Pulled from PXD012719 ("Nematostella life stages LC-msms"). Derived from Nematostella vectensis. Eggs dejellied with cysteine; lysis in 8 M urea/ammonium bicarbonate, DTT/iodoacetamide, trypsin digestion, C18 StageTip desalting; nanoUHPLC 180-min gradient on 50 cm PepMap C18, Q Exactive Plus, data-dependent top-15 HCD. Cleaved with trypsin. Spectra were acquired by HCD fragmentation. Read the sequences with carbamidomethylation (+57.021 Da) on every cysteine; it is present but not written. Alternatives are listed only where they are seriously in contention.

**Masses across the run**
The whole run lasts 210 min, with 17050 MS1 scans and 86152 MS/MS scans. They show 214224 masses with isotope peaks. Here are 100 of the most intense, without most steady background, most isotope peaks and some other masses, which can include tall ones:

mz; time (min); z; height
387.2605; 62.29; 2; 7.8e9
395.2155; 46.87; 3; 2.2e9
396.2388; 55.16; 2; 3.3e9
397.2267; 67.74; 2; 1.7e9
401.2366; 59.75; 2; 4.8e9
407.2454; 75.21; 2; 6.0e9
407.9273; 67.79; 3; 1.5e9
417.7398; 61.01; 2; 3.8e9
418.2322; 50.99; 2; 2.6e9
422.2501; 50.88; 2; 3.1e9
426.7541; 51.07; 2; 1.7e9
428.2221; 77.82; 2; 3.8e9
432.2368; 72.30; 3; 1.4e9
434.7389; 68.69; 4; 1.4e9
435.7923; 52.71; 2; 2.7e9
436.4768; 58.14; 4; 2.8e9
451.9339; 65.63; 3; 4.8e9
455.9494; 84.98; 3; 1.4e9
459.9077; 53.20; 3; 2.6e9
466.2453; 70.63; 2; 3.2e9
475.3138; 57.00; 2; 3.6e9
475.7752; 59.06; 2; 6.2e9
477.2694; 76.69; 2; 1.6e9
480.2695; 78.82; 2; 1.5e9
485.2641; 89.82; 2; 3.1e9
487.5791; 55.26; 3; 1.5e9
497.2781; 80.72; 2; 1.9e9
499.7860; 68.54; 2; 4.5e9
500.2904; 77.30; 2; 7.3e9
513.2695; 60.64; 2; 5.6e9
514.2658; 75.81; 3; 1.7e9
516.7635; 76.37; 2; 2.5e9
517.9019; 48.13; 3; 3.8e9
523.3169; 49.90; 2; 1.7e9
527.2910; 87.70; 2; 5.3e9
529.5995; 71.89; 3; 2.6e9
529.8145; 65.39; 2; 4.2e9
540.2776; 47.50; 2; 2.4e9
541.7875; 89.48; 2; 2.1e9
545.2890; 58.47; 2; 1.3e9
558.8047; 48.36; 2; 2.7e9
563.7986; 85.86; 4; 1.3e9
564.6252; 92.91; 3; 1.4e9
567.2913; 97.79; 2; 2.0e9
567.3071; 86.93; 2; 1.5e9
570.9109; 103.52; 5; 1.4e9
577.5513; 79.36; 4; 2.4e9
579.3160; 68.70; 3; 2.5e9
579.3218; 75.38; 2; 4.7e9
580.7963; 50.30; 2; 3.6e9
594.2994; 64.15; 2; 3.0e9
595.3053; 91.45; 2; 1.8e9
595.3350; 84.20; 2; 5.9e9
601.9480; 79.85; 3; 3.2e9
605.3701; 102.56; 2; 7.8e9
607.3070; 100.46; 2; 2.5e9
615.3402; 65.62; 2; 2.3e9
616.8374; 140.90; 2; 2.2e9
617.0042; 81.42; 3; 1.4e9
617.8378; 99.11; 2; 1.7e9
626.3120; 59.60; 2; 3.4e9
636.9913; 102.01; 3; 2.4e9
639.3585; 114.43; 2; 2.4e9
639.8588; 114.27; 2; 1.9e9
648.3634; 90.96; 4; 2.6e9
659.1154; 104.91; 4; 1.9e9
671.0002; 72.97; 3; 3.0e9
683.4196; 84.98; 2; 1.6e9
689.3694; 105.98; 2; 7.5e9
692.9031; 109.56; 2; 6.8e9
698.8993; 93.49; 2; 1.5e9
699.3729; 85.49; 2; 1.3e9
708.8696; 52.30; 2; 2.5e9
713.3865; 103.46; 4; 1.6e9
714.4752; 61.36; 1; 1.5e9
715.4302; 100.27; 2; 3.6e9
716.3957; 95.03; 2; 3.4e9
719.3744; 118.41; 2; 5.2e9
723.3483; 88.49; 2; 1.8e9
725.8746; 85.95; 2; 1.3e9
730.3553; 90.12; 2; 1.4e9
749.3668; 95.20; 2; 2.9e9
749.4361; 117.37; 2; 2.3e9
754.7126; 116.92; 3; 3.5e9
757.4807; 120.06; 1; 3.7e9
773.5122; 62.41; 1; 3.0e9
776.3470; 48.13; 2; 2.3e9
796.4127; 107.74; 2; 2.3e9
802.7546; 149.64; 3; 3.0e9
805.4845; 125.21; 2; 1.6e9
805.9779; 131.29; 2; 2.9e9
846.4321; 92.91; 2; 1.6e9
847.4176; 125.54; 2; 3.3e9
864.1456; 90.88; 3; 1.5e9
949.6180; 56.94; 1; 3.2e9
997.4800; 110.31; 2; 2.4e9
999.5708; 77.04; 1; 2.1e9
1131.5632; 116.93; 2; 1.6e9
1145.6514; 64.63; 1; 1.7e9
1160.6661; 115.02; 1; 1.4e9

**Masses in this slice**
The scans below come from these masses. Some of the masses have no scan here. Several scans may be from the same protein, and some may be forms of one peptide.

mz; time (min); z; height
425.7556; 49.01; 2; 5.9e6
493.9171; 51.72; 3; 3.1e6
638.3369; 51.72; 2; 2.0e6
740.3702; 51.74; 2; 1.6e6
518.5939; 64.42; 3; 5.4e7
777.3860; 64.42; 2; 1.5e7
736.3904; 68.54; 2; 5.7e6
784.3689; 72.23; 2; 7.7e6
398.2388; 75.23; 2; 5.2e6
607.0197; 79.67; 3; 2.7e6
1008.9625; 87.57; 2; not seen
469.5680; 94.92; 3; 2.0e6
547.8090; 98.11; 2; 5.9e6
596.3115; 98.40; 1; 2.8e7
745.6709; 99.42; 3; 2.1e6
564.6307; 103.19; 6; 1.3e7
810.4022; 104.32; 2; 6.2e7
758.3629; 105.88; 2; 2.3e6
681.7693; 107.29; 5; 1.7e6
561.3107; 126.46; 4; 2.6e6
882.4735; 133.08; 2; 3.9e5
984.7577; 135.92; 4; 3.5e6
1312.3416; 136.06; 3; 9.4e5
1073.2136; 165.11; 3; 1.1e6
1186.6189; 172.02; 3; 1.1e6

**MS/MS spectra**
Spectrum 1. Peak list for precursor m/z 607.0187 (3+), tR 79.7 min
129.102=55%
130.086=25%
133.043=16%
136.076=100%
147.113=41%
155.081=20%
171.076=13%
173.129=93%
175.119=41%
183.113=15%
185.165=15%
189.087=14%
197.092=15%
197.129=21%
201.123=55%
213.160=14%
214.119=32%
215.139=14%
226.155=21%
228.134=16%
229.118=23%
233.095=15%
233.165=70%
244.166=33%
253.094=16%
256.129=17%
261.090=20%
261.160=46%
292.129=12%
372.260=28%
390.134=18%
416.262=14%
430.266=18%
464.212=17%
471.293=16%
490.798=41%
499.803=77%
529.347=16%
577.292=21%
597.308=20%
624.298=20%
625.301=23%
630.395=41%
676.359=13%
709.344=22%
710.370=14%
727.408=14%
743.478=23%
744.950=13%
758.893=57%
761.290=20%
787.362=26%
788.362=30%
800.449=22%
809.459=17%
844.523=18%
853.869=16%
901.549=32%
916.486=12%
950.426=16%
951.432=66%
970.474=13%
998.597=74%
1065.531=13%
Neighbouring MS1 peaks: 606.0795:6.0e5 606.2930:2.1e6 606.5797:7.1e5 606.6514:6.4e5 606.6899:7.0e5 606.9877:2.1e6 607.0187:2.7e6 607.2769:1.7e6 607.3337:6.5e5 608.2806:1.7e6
First choice: SLELNVIEAHKLPLNK via the M+1 peak
Posterior probability: 0.75
Runners-up: none of these (confidence 0.25)
Fragment assignments: 129.10 [y1-H2O+] | 130.09 [y1-NH3+] | 147.11 [y1+] | 173.13 [a2+] | 183.11 [b2-H2O+] | 201.12 [b2+] | 471.29 [y4+] | 744.95 [y13++]

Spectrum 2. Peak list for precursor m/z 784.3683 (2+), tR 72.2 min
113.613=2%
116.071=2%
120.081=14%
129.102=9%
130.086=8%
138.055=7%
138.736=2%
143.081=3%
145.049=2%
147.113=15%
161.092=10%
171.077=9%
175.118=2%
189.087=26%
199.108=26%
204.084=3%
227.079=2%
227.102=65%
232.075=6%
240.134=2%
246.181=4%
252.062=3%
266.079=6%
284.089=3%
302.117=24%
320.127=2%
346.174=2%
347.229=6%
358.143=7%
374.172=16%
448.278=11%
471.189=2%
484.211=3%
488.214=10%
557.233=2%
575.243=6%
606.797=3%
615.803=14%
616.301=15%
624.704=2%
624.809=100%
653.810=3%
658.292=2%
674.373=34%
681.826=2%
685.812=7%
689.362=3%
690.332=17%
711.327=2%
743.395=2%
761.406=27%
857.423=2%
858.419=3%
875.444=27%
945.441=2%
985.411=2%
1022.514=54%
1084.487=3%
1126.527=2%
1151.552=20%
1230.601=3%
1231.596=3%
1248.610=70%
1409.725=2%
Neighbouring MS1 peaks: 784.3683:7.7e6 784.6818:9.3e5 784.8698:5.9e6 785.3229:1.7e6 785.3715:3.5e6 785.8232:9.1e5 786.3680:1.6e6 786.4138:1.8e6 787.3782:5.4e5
First choice: TSMPEFNSPETTVK
Posterior probability: 0.99
Fragment assignments: 120.08 [immonium F] | 129.10 [y1-H2O+] | 130.09 [y1-NH3+] | 147.11 [y1+] | 161.09 [a2+] | 171.08 [b2-H2O+] | 189.09 [b2+] | 199.11 [internal PE-CO] | 227.10 [internal PE] | 246.18 [y2+] | 302.12 [b3-H2O+] | 320.13 [b3+] | 347.23 [y3+] | 358.14 [internal MPE] | 374.17 [internal PEF] | 448.28 [y4+] | 488.21 [internal PEFN] | 575.24 [internal PEFNS] | 615.80 [y11-H2O++] | 616.30 [y11-NH3++] | 624.81 [y11++] | 674.37 [y6+] | 690.33 [y12++] | 743.40 [y7-H2O+] | 761.41 [y7+] | 858.42 [y8-NH3+] | 875.44 [y8+] | 1022.51 [y9+] | 1151.55 [y10+] | 1230.60 [y11-H2O+] | 1231.60 [y11-H2O+ isotope] | 1248.61 [y11+]

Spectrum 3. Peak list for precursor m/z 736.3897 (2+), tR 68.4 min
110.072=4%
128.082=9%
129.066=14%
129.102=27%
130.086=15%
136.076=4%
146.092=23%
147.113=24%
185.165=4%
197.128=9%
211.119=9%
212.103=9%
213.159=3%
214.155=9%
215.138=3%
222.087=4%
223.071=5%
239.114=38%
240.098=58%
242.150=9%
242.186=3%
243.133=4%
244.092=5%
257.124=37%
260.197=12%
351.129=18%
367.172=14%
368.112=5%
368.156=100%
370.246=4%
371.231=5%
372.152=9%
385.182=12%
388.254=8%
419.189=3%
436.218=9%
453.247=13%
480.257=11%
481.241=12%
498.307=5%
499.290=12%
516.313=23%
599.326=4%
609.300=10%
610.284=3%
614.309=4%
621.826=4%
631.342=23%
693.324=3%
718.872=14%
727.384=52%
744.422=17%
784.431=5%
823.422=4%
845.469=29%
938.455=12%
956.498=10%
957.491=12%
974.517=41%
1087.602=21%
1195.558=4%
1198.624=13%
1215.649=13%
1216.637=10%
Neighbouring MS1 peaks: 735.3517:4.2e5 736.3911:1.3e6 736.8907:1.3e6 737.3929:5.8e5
First choice: QQQIETLDQQLK
Posterior probability: 0.99
Fragment assignments: 129.10 [y1-H2O+] | 130.09 [y1-NH3+] | 147.11 [y1+] | 197.13 [internal TL-H2O] | 214.16 [internal QI-CO] | 215.14 [internal TL] | 239.11 [b2-H2O+] | 240.10 [b2-NH3+] | 242.15 [internal QI] | 242.19 [y2-H2O+] | 243.13 [internal IE] | 244.09 [internal DQ] | 257.12 [b2+] | 260.20 [y2+] | 367.17 [b3-H2O+] | 368.16 [b3-NH3+] | 370.25 [y3-H2O+] | 371.23 [y3-NH3+] | 372.15 [internal DQQ] | 385.18 [b3+] | 388.25 [y3+] | 480.26 [b4-H2O+] | 481.24 [b4-NH3+] | 499.29 [y4-NH3+] | 516.31 [y4+] | 599.33 [y10-H2O++] | 609.30 [b5-H2O+] | 610.28 [b5-NH3+] | 614.31 [y5-NH3+] | 631.34 [y5+] | 727.38 [precursor-H2O++] | 744.42 [y6+] | 823.42 [b7-H2O+] | 845.47 [y7+] | 938.46 [b8-H2O+] | 956.50 [y8-H2O+] | 957.49 [y8-NH3+] | 974.52 [y8+] | 1087.60 [y9+] | 1195.56 [b10-NH3+] | 1198.62 [y10-NH3+] | 1215.65 [y10+]

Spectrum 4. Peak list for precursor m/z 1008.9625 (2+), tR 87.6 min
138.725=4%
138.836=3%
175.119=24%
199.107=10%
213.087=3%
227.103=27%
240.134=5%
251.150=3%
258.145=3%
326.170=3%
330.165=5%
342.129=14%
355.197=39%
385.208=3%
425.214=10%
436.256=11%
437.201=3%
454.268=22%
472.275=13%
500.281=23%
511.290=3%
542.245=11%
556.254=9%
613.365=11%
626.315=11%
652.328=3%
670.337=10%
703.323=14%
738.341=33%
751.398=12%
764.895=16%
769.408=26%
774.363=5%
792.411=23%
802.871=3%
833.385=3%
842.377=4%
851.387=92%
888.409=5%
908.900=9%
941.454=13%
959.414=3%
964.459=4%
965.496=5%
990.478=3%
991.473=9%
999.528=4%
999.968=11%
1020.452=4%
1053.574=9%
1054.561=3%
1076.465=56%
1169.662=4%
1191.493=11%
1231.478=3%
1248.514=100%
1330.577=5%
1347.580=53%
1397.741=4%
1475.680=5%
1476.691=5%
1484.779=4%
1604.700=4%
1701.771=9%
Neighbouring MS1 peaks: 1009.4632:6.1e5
First choice: VTDPEKVGDGMNAFMSYR
Posterior probability: 0.99
Fragment assignments: 175.12 [y1+] | 199.11 [internal PE-CO] | 213.09 [internal DP] | 227.10 [internal PE] | 240.13 [internal EK-H2O] | 258.15 [internal EK] | 342.13 [internal DPE] | 355.20 [internal PEK] | 425.21 [y3+] | 454.27 [internal PEKV] | 511.29 [internal PEKVG] | 542.25 [b5+] | 556.25 [y4+] | 626.32 [internal PEKVGD] | 652.33 [b6-H2O+] | 670.34 [b6+] | 703.32 [y5+] | 738.34 [y13++] | 751.40 [b7-H2O+] | 769.41 [b7+] | 774.36 [y6+] | 802.87 [y14++] | 842.38 [y15-H2O++] | 851.39 [y15++] | 888.41 [y7+] | 908.90 [y16++] | 941.45 [b9+] | 1076.47 [y9+] | 1191.49 [y10+] | 1231.48 [y11-NH3+] | 1248.51 [y11+] | 1347.58 [y12+] | 1475.68 [y13+] | 1476.69 [y13+ isotope] | 1701.77 [y15+]

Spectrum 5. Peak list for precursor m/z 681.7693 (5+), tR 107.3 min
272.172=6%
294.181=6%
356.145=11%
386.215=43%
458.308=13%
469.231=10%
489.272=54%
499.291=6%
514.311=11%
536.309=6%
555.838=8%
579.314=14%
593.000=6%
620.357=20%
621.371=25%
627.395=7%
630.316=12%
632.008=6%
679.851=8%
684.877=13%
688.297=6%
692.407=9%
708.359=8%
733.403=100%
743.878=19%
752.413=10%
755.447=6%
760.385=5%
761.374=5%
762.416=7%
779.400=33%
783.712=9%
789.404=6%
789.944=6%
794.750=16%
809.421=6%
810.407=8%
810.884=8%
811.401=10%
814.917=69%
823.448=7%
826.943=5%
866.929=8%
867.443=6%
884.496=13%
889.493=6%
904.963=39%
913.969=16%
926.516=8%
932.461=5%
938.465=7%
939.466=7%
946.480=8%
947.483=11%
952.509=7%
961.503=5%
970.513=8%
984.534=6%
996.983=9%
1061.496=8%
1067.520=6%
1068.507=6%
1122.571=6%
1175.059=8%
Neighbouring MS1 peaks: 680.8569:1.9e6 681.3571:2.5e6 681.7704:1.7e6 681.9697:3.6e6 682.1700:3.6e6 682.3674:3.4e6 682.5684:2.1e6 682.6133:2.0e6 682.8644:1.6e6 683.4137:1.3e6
First choice: KGHAAGGPFDAIHVGAAAPTLPEELLEQLKPGGR
Posterior probability: 0.99
Fragment assignments: 356.15 [internal PEE] | 386.22 [y4+] | 469.23 [internal LPEE] | 489.27 [y13+++] | 499.29 [y9++] | 514.31 [y5+] | 555.84 [y10++] | 593.00 [y16+++] | 620.36 [y11++] | 627.40 [y6+] | 630.32 [b13++] | 679.85 [b14++] | 684.88 [y12++] | 708.36 [b15++] | 733.40 [y13++] | 743.88 [b16++] | 755.45 [y7+] | 779.40 [b17++] | 789.94 [y14++] | 814.92 [b18++] | 884.50 [y8+] | 904.96 [b20-H2O++] | 913.97 [b20++] | 961.50 [b21-H2O++] | 970.51 [b21++] | 1122.57 [b12+]

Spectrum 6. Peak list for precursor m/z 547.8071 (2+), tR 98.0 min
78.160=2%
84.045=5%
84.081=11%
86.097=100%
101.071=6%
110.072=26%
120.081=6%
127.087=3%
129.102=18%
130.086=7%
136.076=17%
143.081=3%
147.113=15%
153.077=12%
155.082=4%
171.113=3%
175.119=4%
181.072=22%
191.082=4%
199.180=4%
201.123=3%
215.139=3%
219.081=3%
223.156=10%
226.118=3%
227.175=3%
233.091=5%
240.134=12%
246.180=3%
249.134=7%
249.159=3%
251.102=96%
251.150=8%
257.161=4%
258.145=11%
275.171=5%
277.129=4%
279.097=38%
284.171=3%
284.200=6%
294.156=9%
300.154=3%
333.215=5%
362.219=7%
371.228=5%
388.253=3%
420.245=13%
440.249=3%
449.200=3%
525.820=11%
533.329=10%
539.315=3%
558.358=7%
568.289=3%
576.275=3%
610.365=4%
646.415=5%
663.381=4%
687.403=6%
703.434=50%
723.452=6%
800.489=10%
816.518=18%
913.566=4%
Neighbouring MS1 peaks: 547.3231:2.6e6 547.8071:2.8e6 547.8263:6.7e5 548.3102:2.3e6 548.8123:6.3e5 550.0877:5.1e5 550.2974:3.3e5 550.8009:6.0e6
First choice: DYIGLISSVK
Posterior probability: 0.99
Fragment assignments: 84.08 [immonium K-NH3] | 86.10 [immonium L/I] | 129.10 [y1-H2O+] | 130.09 [y1-NH3+] | 136.08 [immonium Y] | 147.11 [y1+] | 171.11 [internal IG] | 199.18 [internal LI-CO] | 201.12 [internal IS] | 227.18 [internal LI] | 246.18 [y2+] | 251.10 [a2+] | 279.10 [b2+] | 333.22 [y3+] | 371.23 [internal GLIS] | 420.25 [y4+] | 449.20 [b4+] | 533.33 [y5+] | 646.42 [y6+] | 703.43 [y7+] | 816.52 [y8+]

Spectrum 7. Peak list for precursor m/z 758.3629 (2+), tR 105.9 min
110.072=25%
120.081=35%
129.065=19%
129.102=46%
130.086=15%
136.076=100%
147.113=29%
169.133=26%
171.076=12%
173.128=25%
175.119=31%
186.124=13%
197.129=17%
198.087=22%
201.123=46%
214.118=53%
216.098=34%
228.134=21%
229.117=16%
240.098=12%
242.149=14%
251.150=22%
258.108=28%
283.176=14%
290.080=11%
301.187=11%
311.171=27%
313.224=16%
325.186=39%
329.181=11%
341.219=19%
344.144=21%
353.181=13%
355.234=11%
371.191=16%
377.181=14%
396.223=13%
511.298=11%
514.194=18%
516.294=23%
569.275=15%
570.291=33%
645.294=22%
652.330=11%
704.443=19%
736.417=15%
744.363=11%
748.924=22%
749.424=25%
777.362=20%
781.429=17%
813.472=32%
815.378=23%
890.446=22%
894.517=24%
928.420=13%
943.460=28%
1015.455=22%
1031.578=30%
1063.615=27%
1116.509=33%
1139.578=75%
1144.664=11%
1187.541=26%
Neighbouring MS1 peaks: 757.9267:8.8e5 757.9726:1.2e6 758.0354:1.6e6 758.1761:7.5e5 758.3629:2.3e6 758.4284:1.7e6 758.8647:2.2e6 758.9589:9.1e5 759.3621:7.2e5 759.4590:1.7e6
First choice: GASLATSLMDQYMK
Posterior probability: 0.99
Fragment assignments: 129.07 [b2+] | 129.10 [y1-H2O+] | 130.09 [y1-NH3+] | 136.08 [immonium Y] | 147.11 [y1+] | 198.09 [b3-H2O+] | 216.10 [b3+] | 301.19 [a4+] | 311.17 [b4-H2O+] | 329.18 [b4+] | 569.28 [y4+] | 570.29 [b7-H2O+] | 928.42 [y7+] | 1015.46 [y8+] | 1116.51 [y9+] | 1187.54 [y10+]

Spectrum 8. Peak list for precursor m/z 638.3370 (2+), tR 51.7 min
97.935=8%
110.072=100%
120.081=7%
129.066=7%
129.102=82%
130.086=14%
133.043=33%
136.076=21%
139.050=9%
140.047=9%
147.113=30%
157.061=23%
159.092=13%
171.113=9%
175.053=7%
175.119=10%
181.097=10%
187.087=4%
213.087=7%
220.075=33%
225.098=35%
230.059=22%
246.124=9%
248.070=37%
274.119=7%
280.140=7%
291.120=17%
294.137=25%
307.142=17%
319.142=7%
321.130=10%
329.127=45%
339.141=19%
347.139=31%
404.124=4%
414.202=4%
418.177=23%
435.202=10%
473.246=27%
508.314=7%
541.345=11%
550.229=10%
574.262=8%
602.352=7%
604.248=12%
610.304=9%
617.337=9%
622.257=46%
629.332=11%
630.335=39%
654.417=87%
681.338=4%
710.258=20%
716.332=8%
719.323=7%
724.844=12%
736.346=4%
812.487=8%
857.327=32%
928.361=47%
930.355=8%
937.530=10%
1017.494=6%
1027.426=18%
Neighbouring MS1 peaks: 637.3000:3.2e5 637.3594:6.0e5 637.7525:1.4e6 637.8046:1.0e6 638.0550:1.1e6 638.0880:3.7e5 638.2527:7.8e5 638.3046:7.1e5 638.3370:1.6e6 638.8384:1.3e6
First choice: HSNPADPPSLIK
Posterior probability: 0.90
Fragment assignments: 110.07 [immonium H] | 129.10 [y1-H2O+] | 130.09 [y1-NH3+] | 147.11 [y1+] | 225.10 [b2+] | 321.13 [b3-H2O+] | 339.14 [b3+] | 508.31 [internal PPSLI] | 604.25 [b6-H2O+] | 622.26 [b6+] | 629.33 [precursor-H2O++] | 654.42 [y6+] | 937.53 [y9+]

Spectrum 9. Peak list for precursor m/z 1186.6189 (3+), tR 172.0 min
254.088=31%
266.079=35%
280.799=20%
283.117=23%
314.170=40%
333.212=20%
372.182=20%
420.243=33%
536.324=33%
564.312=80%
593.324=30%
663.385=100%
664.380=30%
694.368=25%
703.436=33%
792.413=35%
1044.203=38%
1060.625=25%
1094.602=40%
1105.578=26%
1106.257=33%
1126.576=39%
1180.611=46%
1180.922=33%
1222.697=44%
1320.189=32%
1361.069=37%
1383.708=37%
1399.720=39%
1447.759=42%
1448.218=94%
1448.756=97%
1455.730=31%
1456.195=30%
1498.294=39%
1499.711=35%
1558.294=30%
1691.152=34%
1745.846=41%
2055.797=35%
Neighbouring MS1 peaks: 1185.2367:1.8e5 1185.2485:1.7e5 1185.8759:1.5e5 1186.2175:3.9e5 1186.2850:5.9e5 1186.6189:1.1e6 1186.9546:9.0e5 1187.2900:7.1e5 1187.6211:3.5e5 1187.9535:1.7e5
First choice: IEALHVEQSETDFFVFSELLKDYIGLISSVK via the M+1 peak
Posterior probability: 0.75
Runners-up: IEALHVEQ[Deamidated]SETDFFVFSELLKDYIGLISSVK (confidence 0.15)
Deamidation and a 13C precursor both add about 1 Da.
Fragment assignments under the best match: 314.17 [b3+] | 333.21 [y3+] | 420.24 [y4+] | 564.31 [b5+] | 663.39 [b6+] | 703.44 [y7+] | 792.41 [b7+] | 1094.60 [y10+] | 1105.58 [y29+++] | 1180.61 [precursor-NH3+++] | 1222.70 [y11+] | 1447.76 [y25++] | 1456.20 [b25++] | 1499.71 [b13+] | 1745.85 [b15+]

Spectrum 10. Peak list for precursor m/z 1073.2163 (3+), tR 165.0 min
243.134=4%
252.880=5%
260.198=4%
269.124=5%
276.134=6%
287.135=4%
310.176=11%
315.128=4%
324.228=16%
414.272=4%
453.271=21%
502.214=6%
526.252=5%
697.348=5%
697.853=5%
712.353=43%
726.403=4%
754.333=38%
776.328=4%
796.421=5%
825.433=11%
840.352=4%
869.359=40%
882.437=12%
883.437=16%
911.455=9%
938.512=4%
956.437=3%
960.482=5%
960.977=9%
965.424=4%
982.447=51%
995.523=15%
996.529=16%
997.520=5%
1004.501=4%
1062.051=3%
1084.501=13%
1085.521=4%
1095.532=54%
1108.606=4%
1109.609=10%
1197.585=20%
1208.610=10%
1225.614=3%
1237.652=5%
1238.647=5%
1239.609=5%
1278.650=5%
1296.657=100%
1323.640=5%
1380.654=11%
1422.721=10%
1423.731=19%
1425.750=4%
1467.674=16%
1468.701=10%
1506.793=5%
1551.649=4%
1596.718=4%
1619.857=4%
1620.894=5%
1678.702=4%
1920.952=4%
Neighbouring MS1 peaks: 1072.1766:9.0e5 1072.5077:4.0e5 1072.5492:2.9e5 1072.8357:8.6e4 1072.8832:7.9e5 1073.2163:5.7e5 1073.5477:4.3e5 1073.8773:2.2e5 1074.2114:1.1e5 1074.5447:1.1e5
First choice: not identified

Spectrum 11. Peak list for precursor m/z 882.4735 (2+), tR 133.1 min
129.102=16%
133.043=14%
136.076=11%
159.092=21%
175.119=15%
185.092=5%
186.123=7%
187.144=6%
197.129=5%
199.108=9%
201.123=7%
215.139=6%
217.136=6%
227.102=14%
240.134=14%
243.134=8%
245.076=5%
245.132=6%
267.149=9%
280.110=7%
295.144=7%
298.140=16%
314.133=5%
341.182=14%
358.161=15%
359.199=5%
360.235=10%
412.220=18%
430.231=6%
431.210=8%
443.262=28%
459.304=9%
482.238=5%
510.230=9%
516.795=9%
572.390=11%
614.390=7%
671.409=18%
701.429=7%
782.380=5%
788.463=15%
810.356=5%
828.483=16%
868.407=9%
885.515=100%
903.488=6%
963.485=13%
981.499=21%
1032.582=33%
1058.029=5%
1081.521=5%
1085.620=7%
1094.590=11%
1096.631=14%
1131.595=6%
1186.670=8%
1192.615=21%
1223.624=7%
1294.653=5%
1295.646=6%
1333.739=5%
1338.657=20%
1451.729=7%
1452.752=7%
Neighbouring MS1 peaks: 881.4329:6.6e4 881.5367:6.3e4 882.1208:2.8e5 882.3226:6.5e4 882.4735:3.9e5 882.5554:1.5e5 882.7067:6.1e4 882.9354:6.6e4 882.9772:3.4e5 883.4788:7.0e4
First choice: MLWFTGSIPEAIIASK
Posterior probability: 0.90
Fragment assignments: 129.10 [y1-H2O+] | 159.09 [immonium W] | 217.14 [a2+] | 245.13 [b2+] | 431.21 [b3+] | 828.48 [y8+] | 1085.62 [y11+] | 1186.67 [y12+] | 1333.74 [y13+]

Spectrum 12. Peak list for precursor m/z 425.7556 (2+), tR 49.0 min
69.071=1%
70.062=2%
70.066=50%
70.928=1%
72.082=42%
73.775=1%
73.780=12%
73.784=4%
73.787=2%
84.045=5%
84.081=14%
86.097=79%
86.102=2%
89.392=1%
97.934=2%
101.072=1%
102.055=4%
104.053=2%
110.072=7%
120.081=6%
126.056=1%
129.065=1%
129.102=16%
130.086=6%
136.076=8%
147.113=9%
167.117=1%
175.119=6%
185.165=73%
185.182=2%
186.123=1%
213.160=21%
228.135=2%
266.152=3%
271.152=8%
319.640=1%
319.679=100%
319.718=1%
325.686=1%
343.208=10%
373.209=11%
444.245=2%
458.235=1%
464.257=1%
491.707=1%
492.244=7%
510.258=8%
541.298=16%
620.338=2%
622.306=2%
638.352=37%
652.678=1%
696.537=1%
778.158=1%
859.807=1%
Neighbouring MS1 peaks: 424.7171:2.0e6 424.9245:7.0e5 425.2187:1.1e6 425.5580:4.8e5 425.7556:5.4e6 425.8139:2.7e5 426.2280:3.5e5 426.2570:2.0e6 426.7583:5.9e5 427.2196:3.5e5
First choice: IVPPAPEK
Posterior probability: 0.98
Fragment assignments: 70.07 [immonium P] | 72.08 [immonium V] | 84.05 [immonium E-H2O] | 84.08 [immonium K-NH3] | 86.10 [immonium L/I] | 102.06 [immonium E] | 129.10 [y1-H2O+] | 130.09 [y1-NH3+] | 147.11 [y1+] | 185.17 [a2+] | 213.16 [b2+] | 266.15 [internal PPA] | 271.15 [y5++] | 319.68 [y6++] | 373.21 [y3+] | 444.25 [y4+] | 492.24 [internal PPAPE] | 541.30 [y5+] | 620.34 [y6-H2O+] | 638.35 [y6+]

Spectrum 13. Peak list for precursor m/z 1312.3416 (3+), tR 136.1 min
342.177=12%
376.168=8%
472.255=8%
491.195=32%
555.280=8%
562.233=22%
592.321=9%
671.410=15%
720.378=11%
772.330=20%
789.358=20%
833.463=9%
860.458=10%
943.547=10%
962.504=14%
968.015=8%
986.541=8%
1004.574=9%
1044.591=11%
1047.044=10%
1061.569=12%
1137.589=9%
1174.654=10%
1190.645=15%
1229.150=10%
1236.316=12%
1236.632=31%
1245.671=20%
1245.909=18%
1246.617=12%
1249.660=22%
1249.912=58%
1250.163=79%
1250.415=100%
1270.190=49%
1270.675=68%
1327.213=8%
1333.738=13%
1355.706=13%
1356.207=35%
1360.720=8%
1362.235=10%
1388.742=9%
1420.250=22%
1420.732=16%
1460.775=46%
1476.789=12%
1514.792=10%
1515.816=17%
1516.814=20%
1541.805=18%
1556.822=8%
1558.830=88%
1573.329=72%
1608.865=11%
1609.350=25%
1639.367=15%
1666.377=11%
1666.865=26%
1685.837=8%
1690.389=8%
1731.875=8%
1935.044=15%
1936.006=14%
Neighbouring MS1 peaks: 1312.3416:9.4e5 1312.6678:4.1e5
First choice: LNPFMDAPQPIGFQATISAPHMHVYALQILEDQLK via the M+1 peak
Posterior probability: 0.90
Fragment assignments: 376.17 [internal PFM] | 472.26 [b4+] | 491.20 [internal PFMD] | 562.23 [internal PFMDA] | 772.33 [b7-NH3+] | 789.36 [b7+] | 968.02 [y16++] | 986.54 [y8+] | 1047.04 [y18++] | 1327.21 [y23++] | 1333.74 [y11+] | 1355.71 [y24++] | 1356.21 [y24++ isotope] | 1460.78 [y26++] | 1515.82 [y27-H2O++] | 1573.33 [y28++] | 1608.87 [y29++] | 1666.38 [y30++] | 1666.87 [y30++ isotope] | 1731.88 [y31++] | 1935.04 [y16+]

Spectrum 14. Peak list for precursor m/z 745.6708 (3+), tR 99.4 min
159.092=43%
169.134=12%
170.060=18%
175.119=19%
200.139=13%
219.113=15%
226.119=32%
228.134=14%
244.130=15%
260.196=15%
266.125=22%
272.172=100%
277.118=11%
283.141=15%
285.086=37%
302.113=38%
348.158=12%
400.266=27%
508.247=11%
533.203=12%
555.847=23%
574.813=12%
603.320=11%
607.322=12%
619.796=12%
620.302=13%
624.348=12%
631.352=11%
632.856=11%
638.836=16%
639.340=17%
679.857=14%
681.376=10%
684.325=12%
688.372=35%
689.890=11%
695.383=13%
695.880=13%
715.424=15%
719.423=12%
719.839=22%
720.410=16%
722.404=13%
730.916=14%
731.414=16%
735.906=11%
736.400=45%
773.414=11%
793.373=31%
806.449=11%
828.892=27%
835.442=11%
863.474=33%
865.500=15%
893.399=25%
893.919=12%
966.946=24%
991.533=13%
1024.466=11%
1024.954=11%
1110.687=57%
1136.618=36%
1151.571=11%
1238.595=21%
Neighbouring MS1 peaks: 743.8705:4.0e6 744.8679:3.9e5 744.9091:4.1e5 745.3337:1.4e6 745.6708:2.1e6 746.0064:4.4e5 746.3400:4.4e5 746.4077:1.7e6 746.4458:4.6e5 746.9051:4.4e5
First choice: WDFEAFAESCQGSYGVKPR via the M+1 peak
Posterior probability: 0.99
Fragment assignments: 159.09 [immonium W] | 175.12 [y1+] | 272.17 [y2+] | 302.11 [b2+] | 348.16 [internal FEA] | 400.27 [y3+] | 619.80 [y11++] | 620.30 [y11++ isotope] | 684.33 [y12++] | 719.42 [y6+] | 719.84 [y13++] | 793.37 [y14++] | 806.45 [y7+] | 828.89 [y15++] | 863.47 [y8+] | 966.95 [y17++] | 991.53 [y9+] | 1024.47 [y18++] | 1151.57 [y10+] | 1238.60 [y11+]

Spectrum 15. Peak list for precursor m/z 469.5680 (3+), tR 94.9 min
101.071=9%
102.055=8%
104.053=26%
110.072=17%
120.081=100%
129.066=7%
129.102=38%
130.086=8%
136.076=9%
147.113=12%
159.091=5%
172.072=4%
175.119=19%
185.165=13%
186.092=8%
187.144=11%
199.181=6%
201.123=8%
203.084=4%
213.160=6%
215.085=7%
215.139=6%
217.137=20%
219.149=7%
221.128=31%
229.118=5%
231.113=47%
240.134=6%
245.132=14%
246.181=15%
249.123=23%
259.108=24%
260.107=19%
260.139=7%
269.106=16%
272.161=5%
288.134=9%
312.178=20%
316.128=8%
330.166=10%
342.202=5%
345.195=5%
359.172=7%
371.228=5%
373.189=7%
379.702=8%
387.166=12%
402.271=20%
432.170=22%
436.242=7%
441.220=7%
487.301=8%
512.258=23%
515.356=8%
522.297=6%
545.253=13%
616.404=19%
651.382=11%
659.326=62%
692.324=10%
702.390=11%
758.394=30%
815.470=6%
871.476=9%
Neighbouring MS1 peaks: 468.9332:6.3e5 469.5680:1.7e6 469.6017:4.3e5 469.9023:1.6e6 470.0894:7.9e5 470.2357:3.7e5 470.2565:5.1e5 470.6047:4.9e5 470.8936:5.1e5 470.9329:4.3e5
First choice: EFGAMLVFAEHR
Posterior probability: 0.99
Fragment assignments: 101.07 [internal GA-CO] | 102.06 [a1+] | 104.05 [immonium M] | 110.07 [immonium H] | 120.08 [immonium F] | 129.07 [internal GA] | 175.12 [y1+] | 185.17 [internal LV-CO] | 203.08 [internal AM] | 213.16 [internal LV] | 217.14 [internal ML-CO] | 245.13 [internal ML] | 249.12 [a2+] | 259.11 [b2-H2O+] | 260.11 [internal GAM] | 312.18 [y2+] | 316.13 [b3-H2O+] | 330.17 [y5++] | 373.19 [internal GAML] | 379.70 [y6++] | 387.17 [b4-H2O+] | 436.24 [y7++] | 441.22 [y3+] | 512.26 [y4+] | 659.33 [y5+] | 758.39 [y6+] | 871.48 [y7+]

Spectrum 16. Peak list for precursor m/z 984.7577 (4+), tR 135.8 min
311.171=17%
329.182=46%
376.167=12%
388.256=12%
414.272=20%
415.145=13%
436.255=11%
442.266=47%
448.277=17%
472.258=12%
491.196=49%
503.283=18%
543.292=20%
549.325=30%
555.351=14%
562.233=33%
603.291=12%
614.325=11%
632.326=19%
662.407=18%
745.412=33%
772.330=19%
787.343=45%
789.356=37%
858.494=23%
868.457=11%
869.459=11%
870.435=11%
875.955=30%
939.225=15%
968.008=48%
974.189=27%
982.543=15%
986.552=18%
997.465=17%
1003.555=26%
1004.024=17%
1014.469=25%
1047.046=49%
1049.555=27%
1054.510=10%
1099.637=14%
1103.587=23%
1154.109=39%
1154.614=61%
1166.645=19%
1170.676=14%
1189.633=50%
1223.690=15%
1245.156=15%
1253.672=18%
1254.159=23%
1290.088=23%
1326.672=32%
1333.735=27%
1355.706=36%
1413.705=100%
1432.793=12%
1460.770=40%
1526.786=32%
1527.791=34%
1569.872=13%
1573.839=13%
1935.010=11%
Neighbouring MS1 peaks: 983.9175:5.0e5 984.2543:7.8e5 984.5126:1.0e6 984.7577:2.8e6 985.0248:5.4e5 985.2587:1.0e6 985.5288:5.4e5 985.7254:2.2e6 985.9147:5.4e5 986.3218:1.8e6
First choice: LNPFMDAPQPIGFQATISAPHMHVYALQILEDQLK via the M+2 peak
Posterior probability: 0.99
Fragment assignments: 376.17 [internal PFM] | 388.26 [y3+] | 436.26 [internal PQPI] | 472.26 [b4+] | 491.20 [internal PFMD] | 503.28 [y4+] | 543.29 [internal PIGFQ] | 562.23 [internal PFMDA] | 603.29 [b5+] | 614.33 [y5-H2O+] | 632.33 [y5+] | 745.41 [y6+] | 772.33 [b7-NH3+] | 789.36 [b7+] | 858.49 [y7+] | 968.01 [y16++] | 974.19 [y26+++] | 986.55 [y8+] | 1014.47 [b9+] | 1047.05 [y18++] | 1099.64 [y9+] | 1103.59 [y19++] | 1154.11 [y20++] | 1154.61 [y20++ isotope] | 1170.68 [y10+] | 1189.63 [y21++] | 1245.16 [y22-NH3++] | 1253.67 [y22++] | 1333.74 [y11+] | 1355.71 [y24++] | 1432.79 [y12+] | 1460.77 [y26++] | 1569.87 [y13+] | 1935.01 [y16+]

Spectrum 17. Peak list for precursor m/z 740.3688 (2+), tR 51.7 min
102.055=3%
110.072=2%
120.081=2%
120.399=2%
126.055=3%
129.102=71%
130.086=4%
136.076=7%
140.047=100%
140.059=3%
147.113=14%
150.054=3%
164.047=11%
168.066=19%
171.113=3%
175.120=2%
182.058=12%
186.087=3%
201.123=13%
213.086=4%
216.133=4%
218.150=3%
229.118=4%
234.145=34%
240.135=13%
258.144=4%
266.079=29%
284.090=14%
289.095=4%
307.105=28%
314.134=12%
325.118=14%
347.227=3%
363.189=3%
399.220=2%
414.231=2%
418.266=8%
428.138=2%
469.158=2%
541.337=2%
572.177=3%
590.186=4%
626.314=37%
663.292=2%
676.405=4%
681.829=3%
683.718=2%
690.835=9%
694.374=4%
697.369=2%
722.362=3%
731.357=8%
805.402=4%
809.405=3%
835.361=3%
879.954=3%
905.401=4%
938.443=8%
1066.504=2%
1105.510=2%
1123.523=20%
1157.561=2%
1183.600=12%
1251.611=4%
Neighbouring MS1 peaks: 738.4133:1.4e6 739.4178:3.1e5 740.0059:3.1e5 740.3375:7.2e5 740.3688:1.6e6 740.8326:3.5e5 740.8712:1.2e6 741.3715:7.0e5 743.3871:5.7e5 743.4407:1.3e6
First choice: VEKGQEDFEAISK
Posterior probability: 0.99
Fragment assignments: 102.06 [immonium E] | 120.08 [immonium F] | 129.10 [y1-H2O+] | 130.09 [y1-NH3+] | 147.11 [y1+] | 201.12 [a2+] | 216.13 [y2-H2O+] | 229.12 [b2+] | 234.15 [y2+] | 347.23 [y3+] | 414.23 [b4+] | 418.27 [y4+] | 626.31 [y11++] | 681.83 [y12-H2O++] | 690.84 [y12++] | 694.37 [y6+] | 731.36 [precursor-H2O++] | 809.41 [y7+] | 938.44 [y8+] | 1066.50 [y9+] | 1105.51 [y10-H2O+] | 1123.52 [y10+] | 1251.61 [y11+]

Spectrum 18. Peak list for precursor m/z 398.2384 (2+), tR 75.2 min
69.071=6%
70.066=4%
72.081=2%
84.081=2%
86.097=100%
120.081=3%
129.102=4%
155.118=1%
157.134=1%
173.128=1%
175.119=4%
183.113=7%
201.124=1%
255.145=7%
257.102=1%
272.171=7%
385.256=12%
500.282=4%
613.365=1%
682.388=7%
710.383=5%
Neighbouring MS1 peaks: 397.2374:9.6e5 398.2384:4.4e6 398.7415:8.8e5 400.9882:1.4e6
First choice: EPALIPR
Posterior probability: 0.45
Runners-up: none of these (confidence 0.55)
Fragment assignments: 70.07 [immonium P] | 86.10 [immonium L/I] | 175.12 [y1+] | 255.15 [y2-NH3+] | 272.17 [y2+] | 385.26 [y3+]

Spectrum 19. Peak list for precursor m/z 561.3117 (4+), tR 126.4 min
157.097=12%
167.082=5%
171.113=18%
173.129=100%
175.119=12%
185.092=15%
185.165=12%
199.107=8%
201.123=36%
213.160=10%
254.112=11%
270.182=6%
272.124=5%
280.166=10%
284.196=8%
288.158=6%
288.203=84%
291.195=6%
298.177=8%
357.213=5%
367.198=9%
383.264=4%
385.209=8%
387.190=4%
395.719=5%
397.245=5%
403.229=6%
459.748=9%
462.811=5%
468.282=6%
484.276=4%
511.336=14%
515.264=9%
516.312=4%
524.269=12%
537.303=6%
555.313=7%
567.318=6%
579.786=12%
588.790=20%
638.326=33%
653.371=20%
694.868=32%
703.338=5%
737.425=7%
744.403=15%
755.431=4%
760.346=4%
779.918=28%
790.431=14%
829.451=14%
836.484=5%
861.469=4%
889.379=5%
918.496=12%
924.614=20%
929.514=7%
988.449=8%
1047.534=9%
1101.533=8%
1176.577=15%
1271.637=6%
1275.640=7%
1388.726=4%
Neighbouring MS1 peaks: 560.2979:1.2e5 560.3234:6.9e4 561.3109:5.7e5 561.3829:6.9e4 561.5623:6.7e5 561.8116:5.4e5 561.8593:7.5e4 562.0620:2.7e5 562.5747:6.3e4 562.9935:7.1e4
First choice: SLSPSLVAVLVEEGAHHLDLR
Posterior probability: 0.99
Fragment assignments: 157.10 [internal SP-CO] | 167.08 [internal SP-H2O] | 171.11 [internal VA] | 173.13 [a2+] | 175.12 [y1+] | 185.09 [internal SP] | 185.17 [internal LV-CO] | 201.12 [b2+] | 213.16 [internal LV] | 254.11 [internal SPS-H2O] | 270.18 [internal VAV] | 272.12 [internal SPS] | 280.17 [internal LSP-H2O] | 284.20 [internal LVA] | 288.16 [b3+] | 288.20 [y2+] | 298.18 [internal LSP] | 357.21 [a4+] | 367.20 [b4-H2O+] | 383.26 [internal LVAV] | 385.21 [b4+] | 395.72 [y6++] | 397.25 [internal PSLV] | 403.23 [y3+] | 459.75 [y8++] | 468.28 [internal PSLVA] | 515.26 [y9-H2O++] | 516.31 [y4+] | 524.27 [y9++] | 567.32 [b6-H2O+] | 579.79 [y10-H2O++] | 588.79 [y10++] | 638.33 [y11++] | 653.37 [y5+] | 694.87 [y12++] | 737.43 [b8-H2O+] | 744.40 [y13++] | 755.43 [b8+] | 779.92 [y14++] | 790.43 [y6+] | 829.45 [y15++] | 836.48 [b9-H2O+] | 861.47 [y7+] | 918.50 [y8+] | 929.51 [y17++] | 1047.53 [y9+] | 1176.58 [y10+] | 1275.64 [y11+] | 1388.73 [y12+]

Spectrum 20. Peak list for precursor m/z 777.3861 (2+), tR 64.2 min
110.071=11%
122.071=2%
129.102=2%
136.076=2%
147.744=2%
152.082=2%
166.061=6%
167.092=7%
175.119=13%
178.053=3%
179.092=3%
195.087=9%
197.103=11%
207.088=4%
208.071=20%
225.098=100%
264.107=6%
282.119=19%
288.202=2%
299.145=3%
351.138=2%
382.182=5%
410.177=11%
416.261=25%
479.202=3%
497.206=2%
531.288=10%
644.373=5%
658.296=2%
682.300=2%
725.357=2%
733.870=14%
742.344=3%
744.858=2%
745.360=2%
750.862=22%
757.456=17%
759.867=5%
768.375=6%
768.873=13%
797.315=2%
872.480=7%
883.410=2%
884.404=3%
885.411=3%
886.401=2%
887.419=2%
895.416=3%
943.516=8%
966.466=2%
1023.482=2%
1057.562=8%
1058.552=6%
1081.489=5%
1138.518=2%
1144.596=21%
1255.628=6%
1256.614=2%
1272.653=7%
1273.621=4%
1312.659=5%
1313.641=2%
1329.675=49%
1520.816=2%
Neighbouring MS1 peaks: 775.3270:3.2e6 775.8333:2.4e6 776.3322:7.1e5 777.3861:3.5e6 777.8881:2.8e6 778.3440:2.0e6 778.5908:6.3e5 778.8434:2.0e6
First choice: SHGQSNADLIDQLR
Posterior probability: 0.99
Fragment assignments: 110.07 [immonium H] | 167.09 [internal HG-CO] | 175.12 [y1+] | 195.09 [internal HG] | 197.10 [a2+] | 207.09 [b2-H2O+] | 225.10 [b2+] | 264.11 [b3-H2O+] | 282.12 [b3+] | 288.20 [y2+] | 382.18 [a4+] | 410.18 [b4+] | 416.26 [y3+] | 479.20 [b5-H2O+] | 497.21 [b5+] | 531.29 [y4+] | 644.37 [y5+] | 725.36 [y13-NH3++] | 733.87 [y13++] | 757.46 [y6+] | 768.38 [precursor-H2O++] | 768.87 [precursor-NH3++] | 797.32 [b8+] | 872.48 [y7+] | 943.52 [y8+] | 1023.48 [b10+] | 1057.56 [y9+] | 1138.52 [b11+] | 1144.60 [y10+] | 1255.63 [y11-NH3+] | 1272.65 [y11+] | 1312.66 [y12-NH3+] | 1329.68 [y12+]

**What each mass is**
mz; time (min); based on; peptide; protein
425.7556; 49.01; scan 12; IVPPAPEK; Sorting nexin-2 (A7SW17)
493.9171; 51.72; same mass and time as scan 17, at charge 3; VEKGQEDFEAISK; Sorting nexin-2 (A7SW17)
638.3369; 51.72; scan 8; HSNPADPPSLIK; Lysosomal Pro-X carboxypeptidase (A7SJW1)
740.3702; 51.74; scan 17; VEKGQEDFEAISK; Sorting nexin-2 (A7SW17)
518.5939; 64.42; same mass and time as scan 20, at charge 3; SHGQSNADLIDQLR; Protein-L-isoaspartate(D-aspartate) O-methyltransferase (A7RWP0)
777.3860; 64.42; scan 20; SHGQSNADLIDQLR; Protein-L-isoaspartate(D-aspartate) O-methyltransferase (A7RWP0)
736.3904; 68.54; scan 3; QQQIETLDQQLK; Sorting nexin-2 (A7SW17)
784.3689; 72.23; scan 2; TSMPEFNSPETTVK; Sorting nexin-2 (A7SW17)
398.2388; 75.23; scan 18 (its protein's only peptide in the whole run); EPALIPR (only a guess); Peptidase M12B domain-containing protein (A7SIV2), if the peptide is right (rests on one peptide)
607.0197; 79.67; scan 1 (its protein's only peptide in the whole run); SLELNVIEAHKLPLNK via the M+1 peak (uncertain); Ras GTPase-activating protein 1 (A7SJB4), if the peptide is right (rests on one peptide)
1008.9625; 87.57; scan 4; VTDPEKVGDGMNAFMSYR; Sorting nexin-2 (A7SW17)
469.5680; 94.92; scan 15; EFGAMLVFAEHR; Lysosomal Pro-X carboxypeptidase (A7SJW1)
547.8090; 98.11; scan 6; DYIGLISSVK; Sorting nexin-2 (A7SW17)
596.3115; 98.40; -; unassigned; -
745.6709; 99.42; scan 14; WDFEAFAESCQGSYGVKPR via the M+1 peak; Lysosomal Pro-X carboxypeptidase (A7SJW1)
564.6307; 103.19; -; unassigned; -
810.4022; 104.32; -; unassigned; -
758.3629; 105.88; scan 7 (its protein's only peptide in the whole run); GASLATSLMDQYMK; Ras GTPase-activating protein 1 (A7SJB4) (rests on one peptide)
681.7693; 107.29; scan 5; KGHAAGGPFDAIHVGAAAPTLPEELLEQLKPGGR; Protein-L-isoaspartate(D-aspartate) O-methyltransferase (A7RWP0)
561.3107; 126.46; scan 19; SLSPSLVAVLVEEGAHHLDLR; Lysosomal Pro-X carboxypeptidase (A7SJW1)
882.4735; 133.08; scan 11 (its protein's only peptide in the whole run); MLWFTGSIPEAIIASK; UBX domain-containing protein 4 (A7S1H1) (rests on one peptide)
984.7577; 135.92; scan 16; LNPFMDAPQPIGFQATISAPHMHVYALQILEDQLK via the M+2 peak; Protein-L-isoaspartate(D-aspartate) O-methyltransferase (A7RWP0)
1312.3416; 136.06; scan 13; LNPFMDAPQPIGFQATISAPHMHVYALQILEDQLK via the M+1 peak; Protein-L-isoaspartate(D-aspartate) O-methyltransferase (A7RWP0)
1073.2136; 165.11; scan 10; unassigned; -
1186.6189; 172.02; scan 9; IEALHVEQSETDFFVFSELLKDYIGLISSVK via the M+1 peak (uncertain); Sorting nexin-2 (A7SW17)

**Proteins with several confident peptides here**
- Scans 2, 3, 4, 6, 9, 12 and 17: 7 peptides of Sorting nexin-2 (NEMVEDRAFT_v1g134716, A7SW17). These scans cover residues 18-35, 40-53, 76-83, 182-193, 246-276 and 329-341 of its 391 residues.
- Scans 5, 13, 16 and 20: 3 peptides of Protein-L-isoaspartate(D-aspartate) O-methyltransferase (NEMVEDRAFT_v1g203274, A7RWP0). These scans cover residues 5-18, 43-77 and 145-178 of its 200 residues.
- Scans 8, 14, 15 and 19: 4 peptides of Lysosomal Pro-X carboxypeptidase (NEMVEDRAFT_v1g120931, A7SJW1). These scans cover residues 55-66, 330-348 and 385-417 of its 436 residues.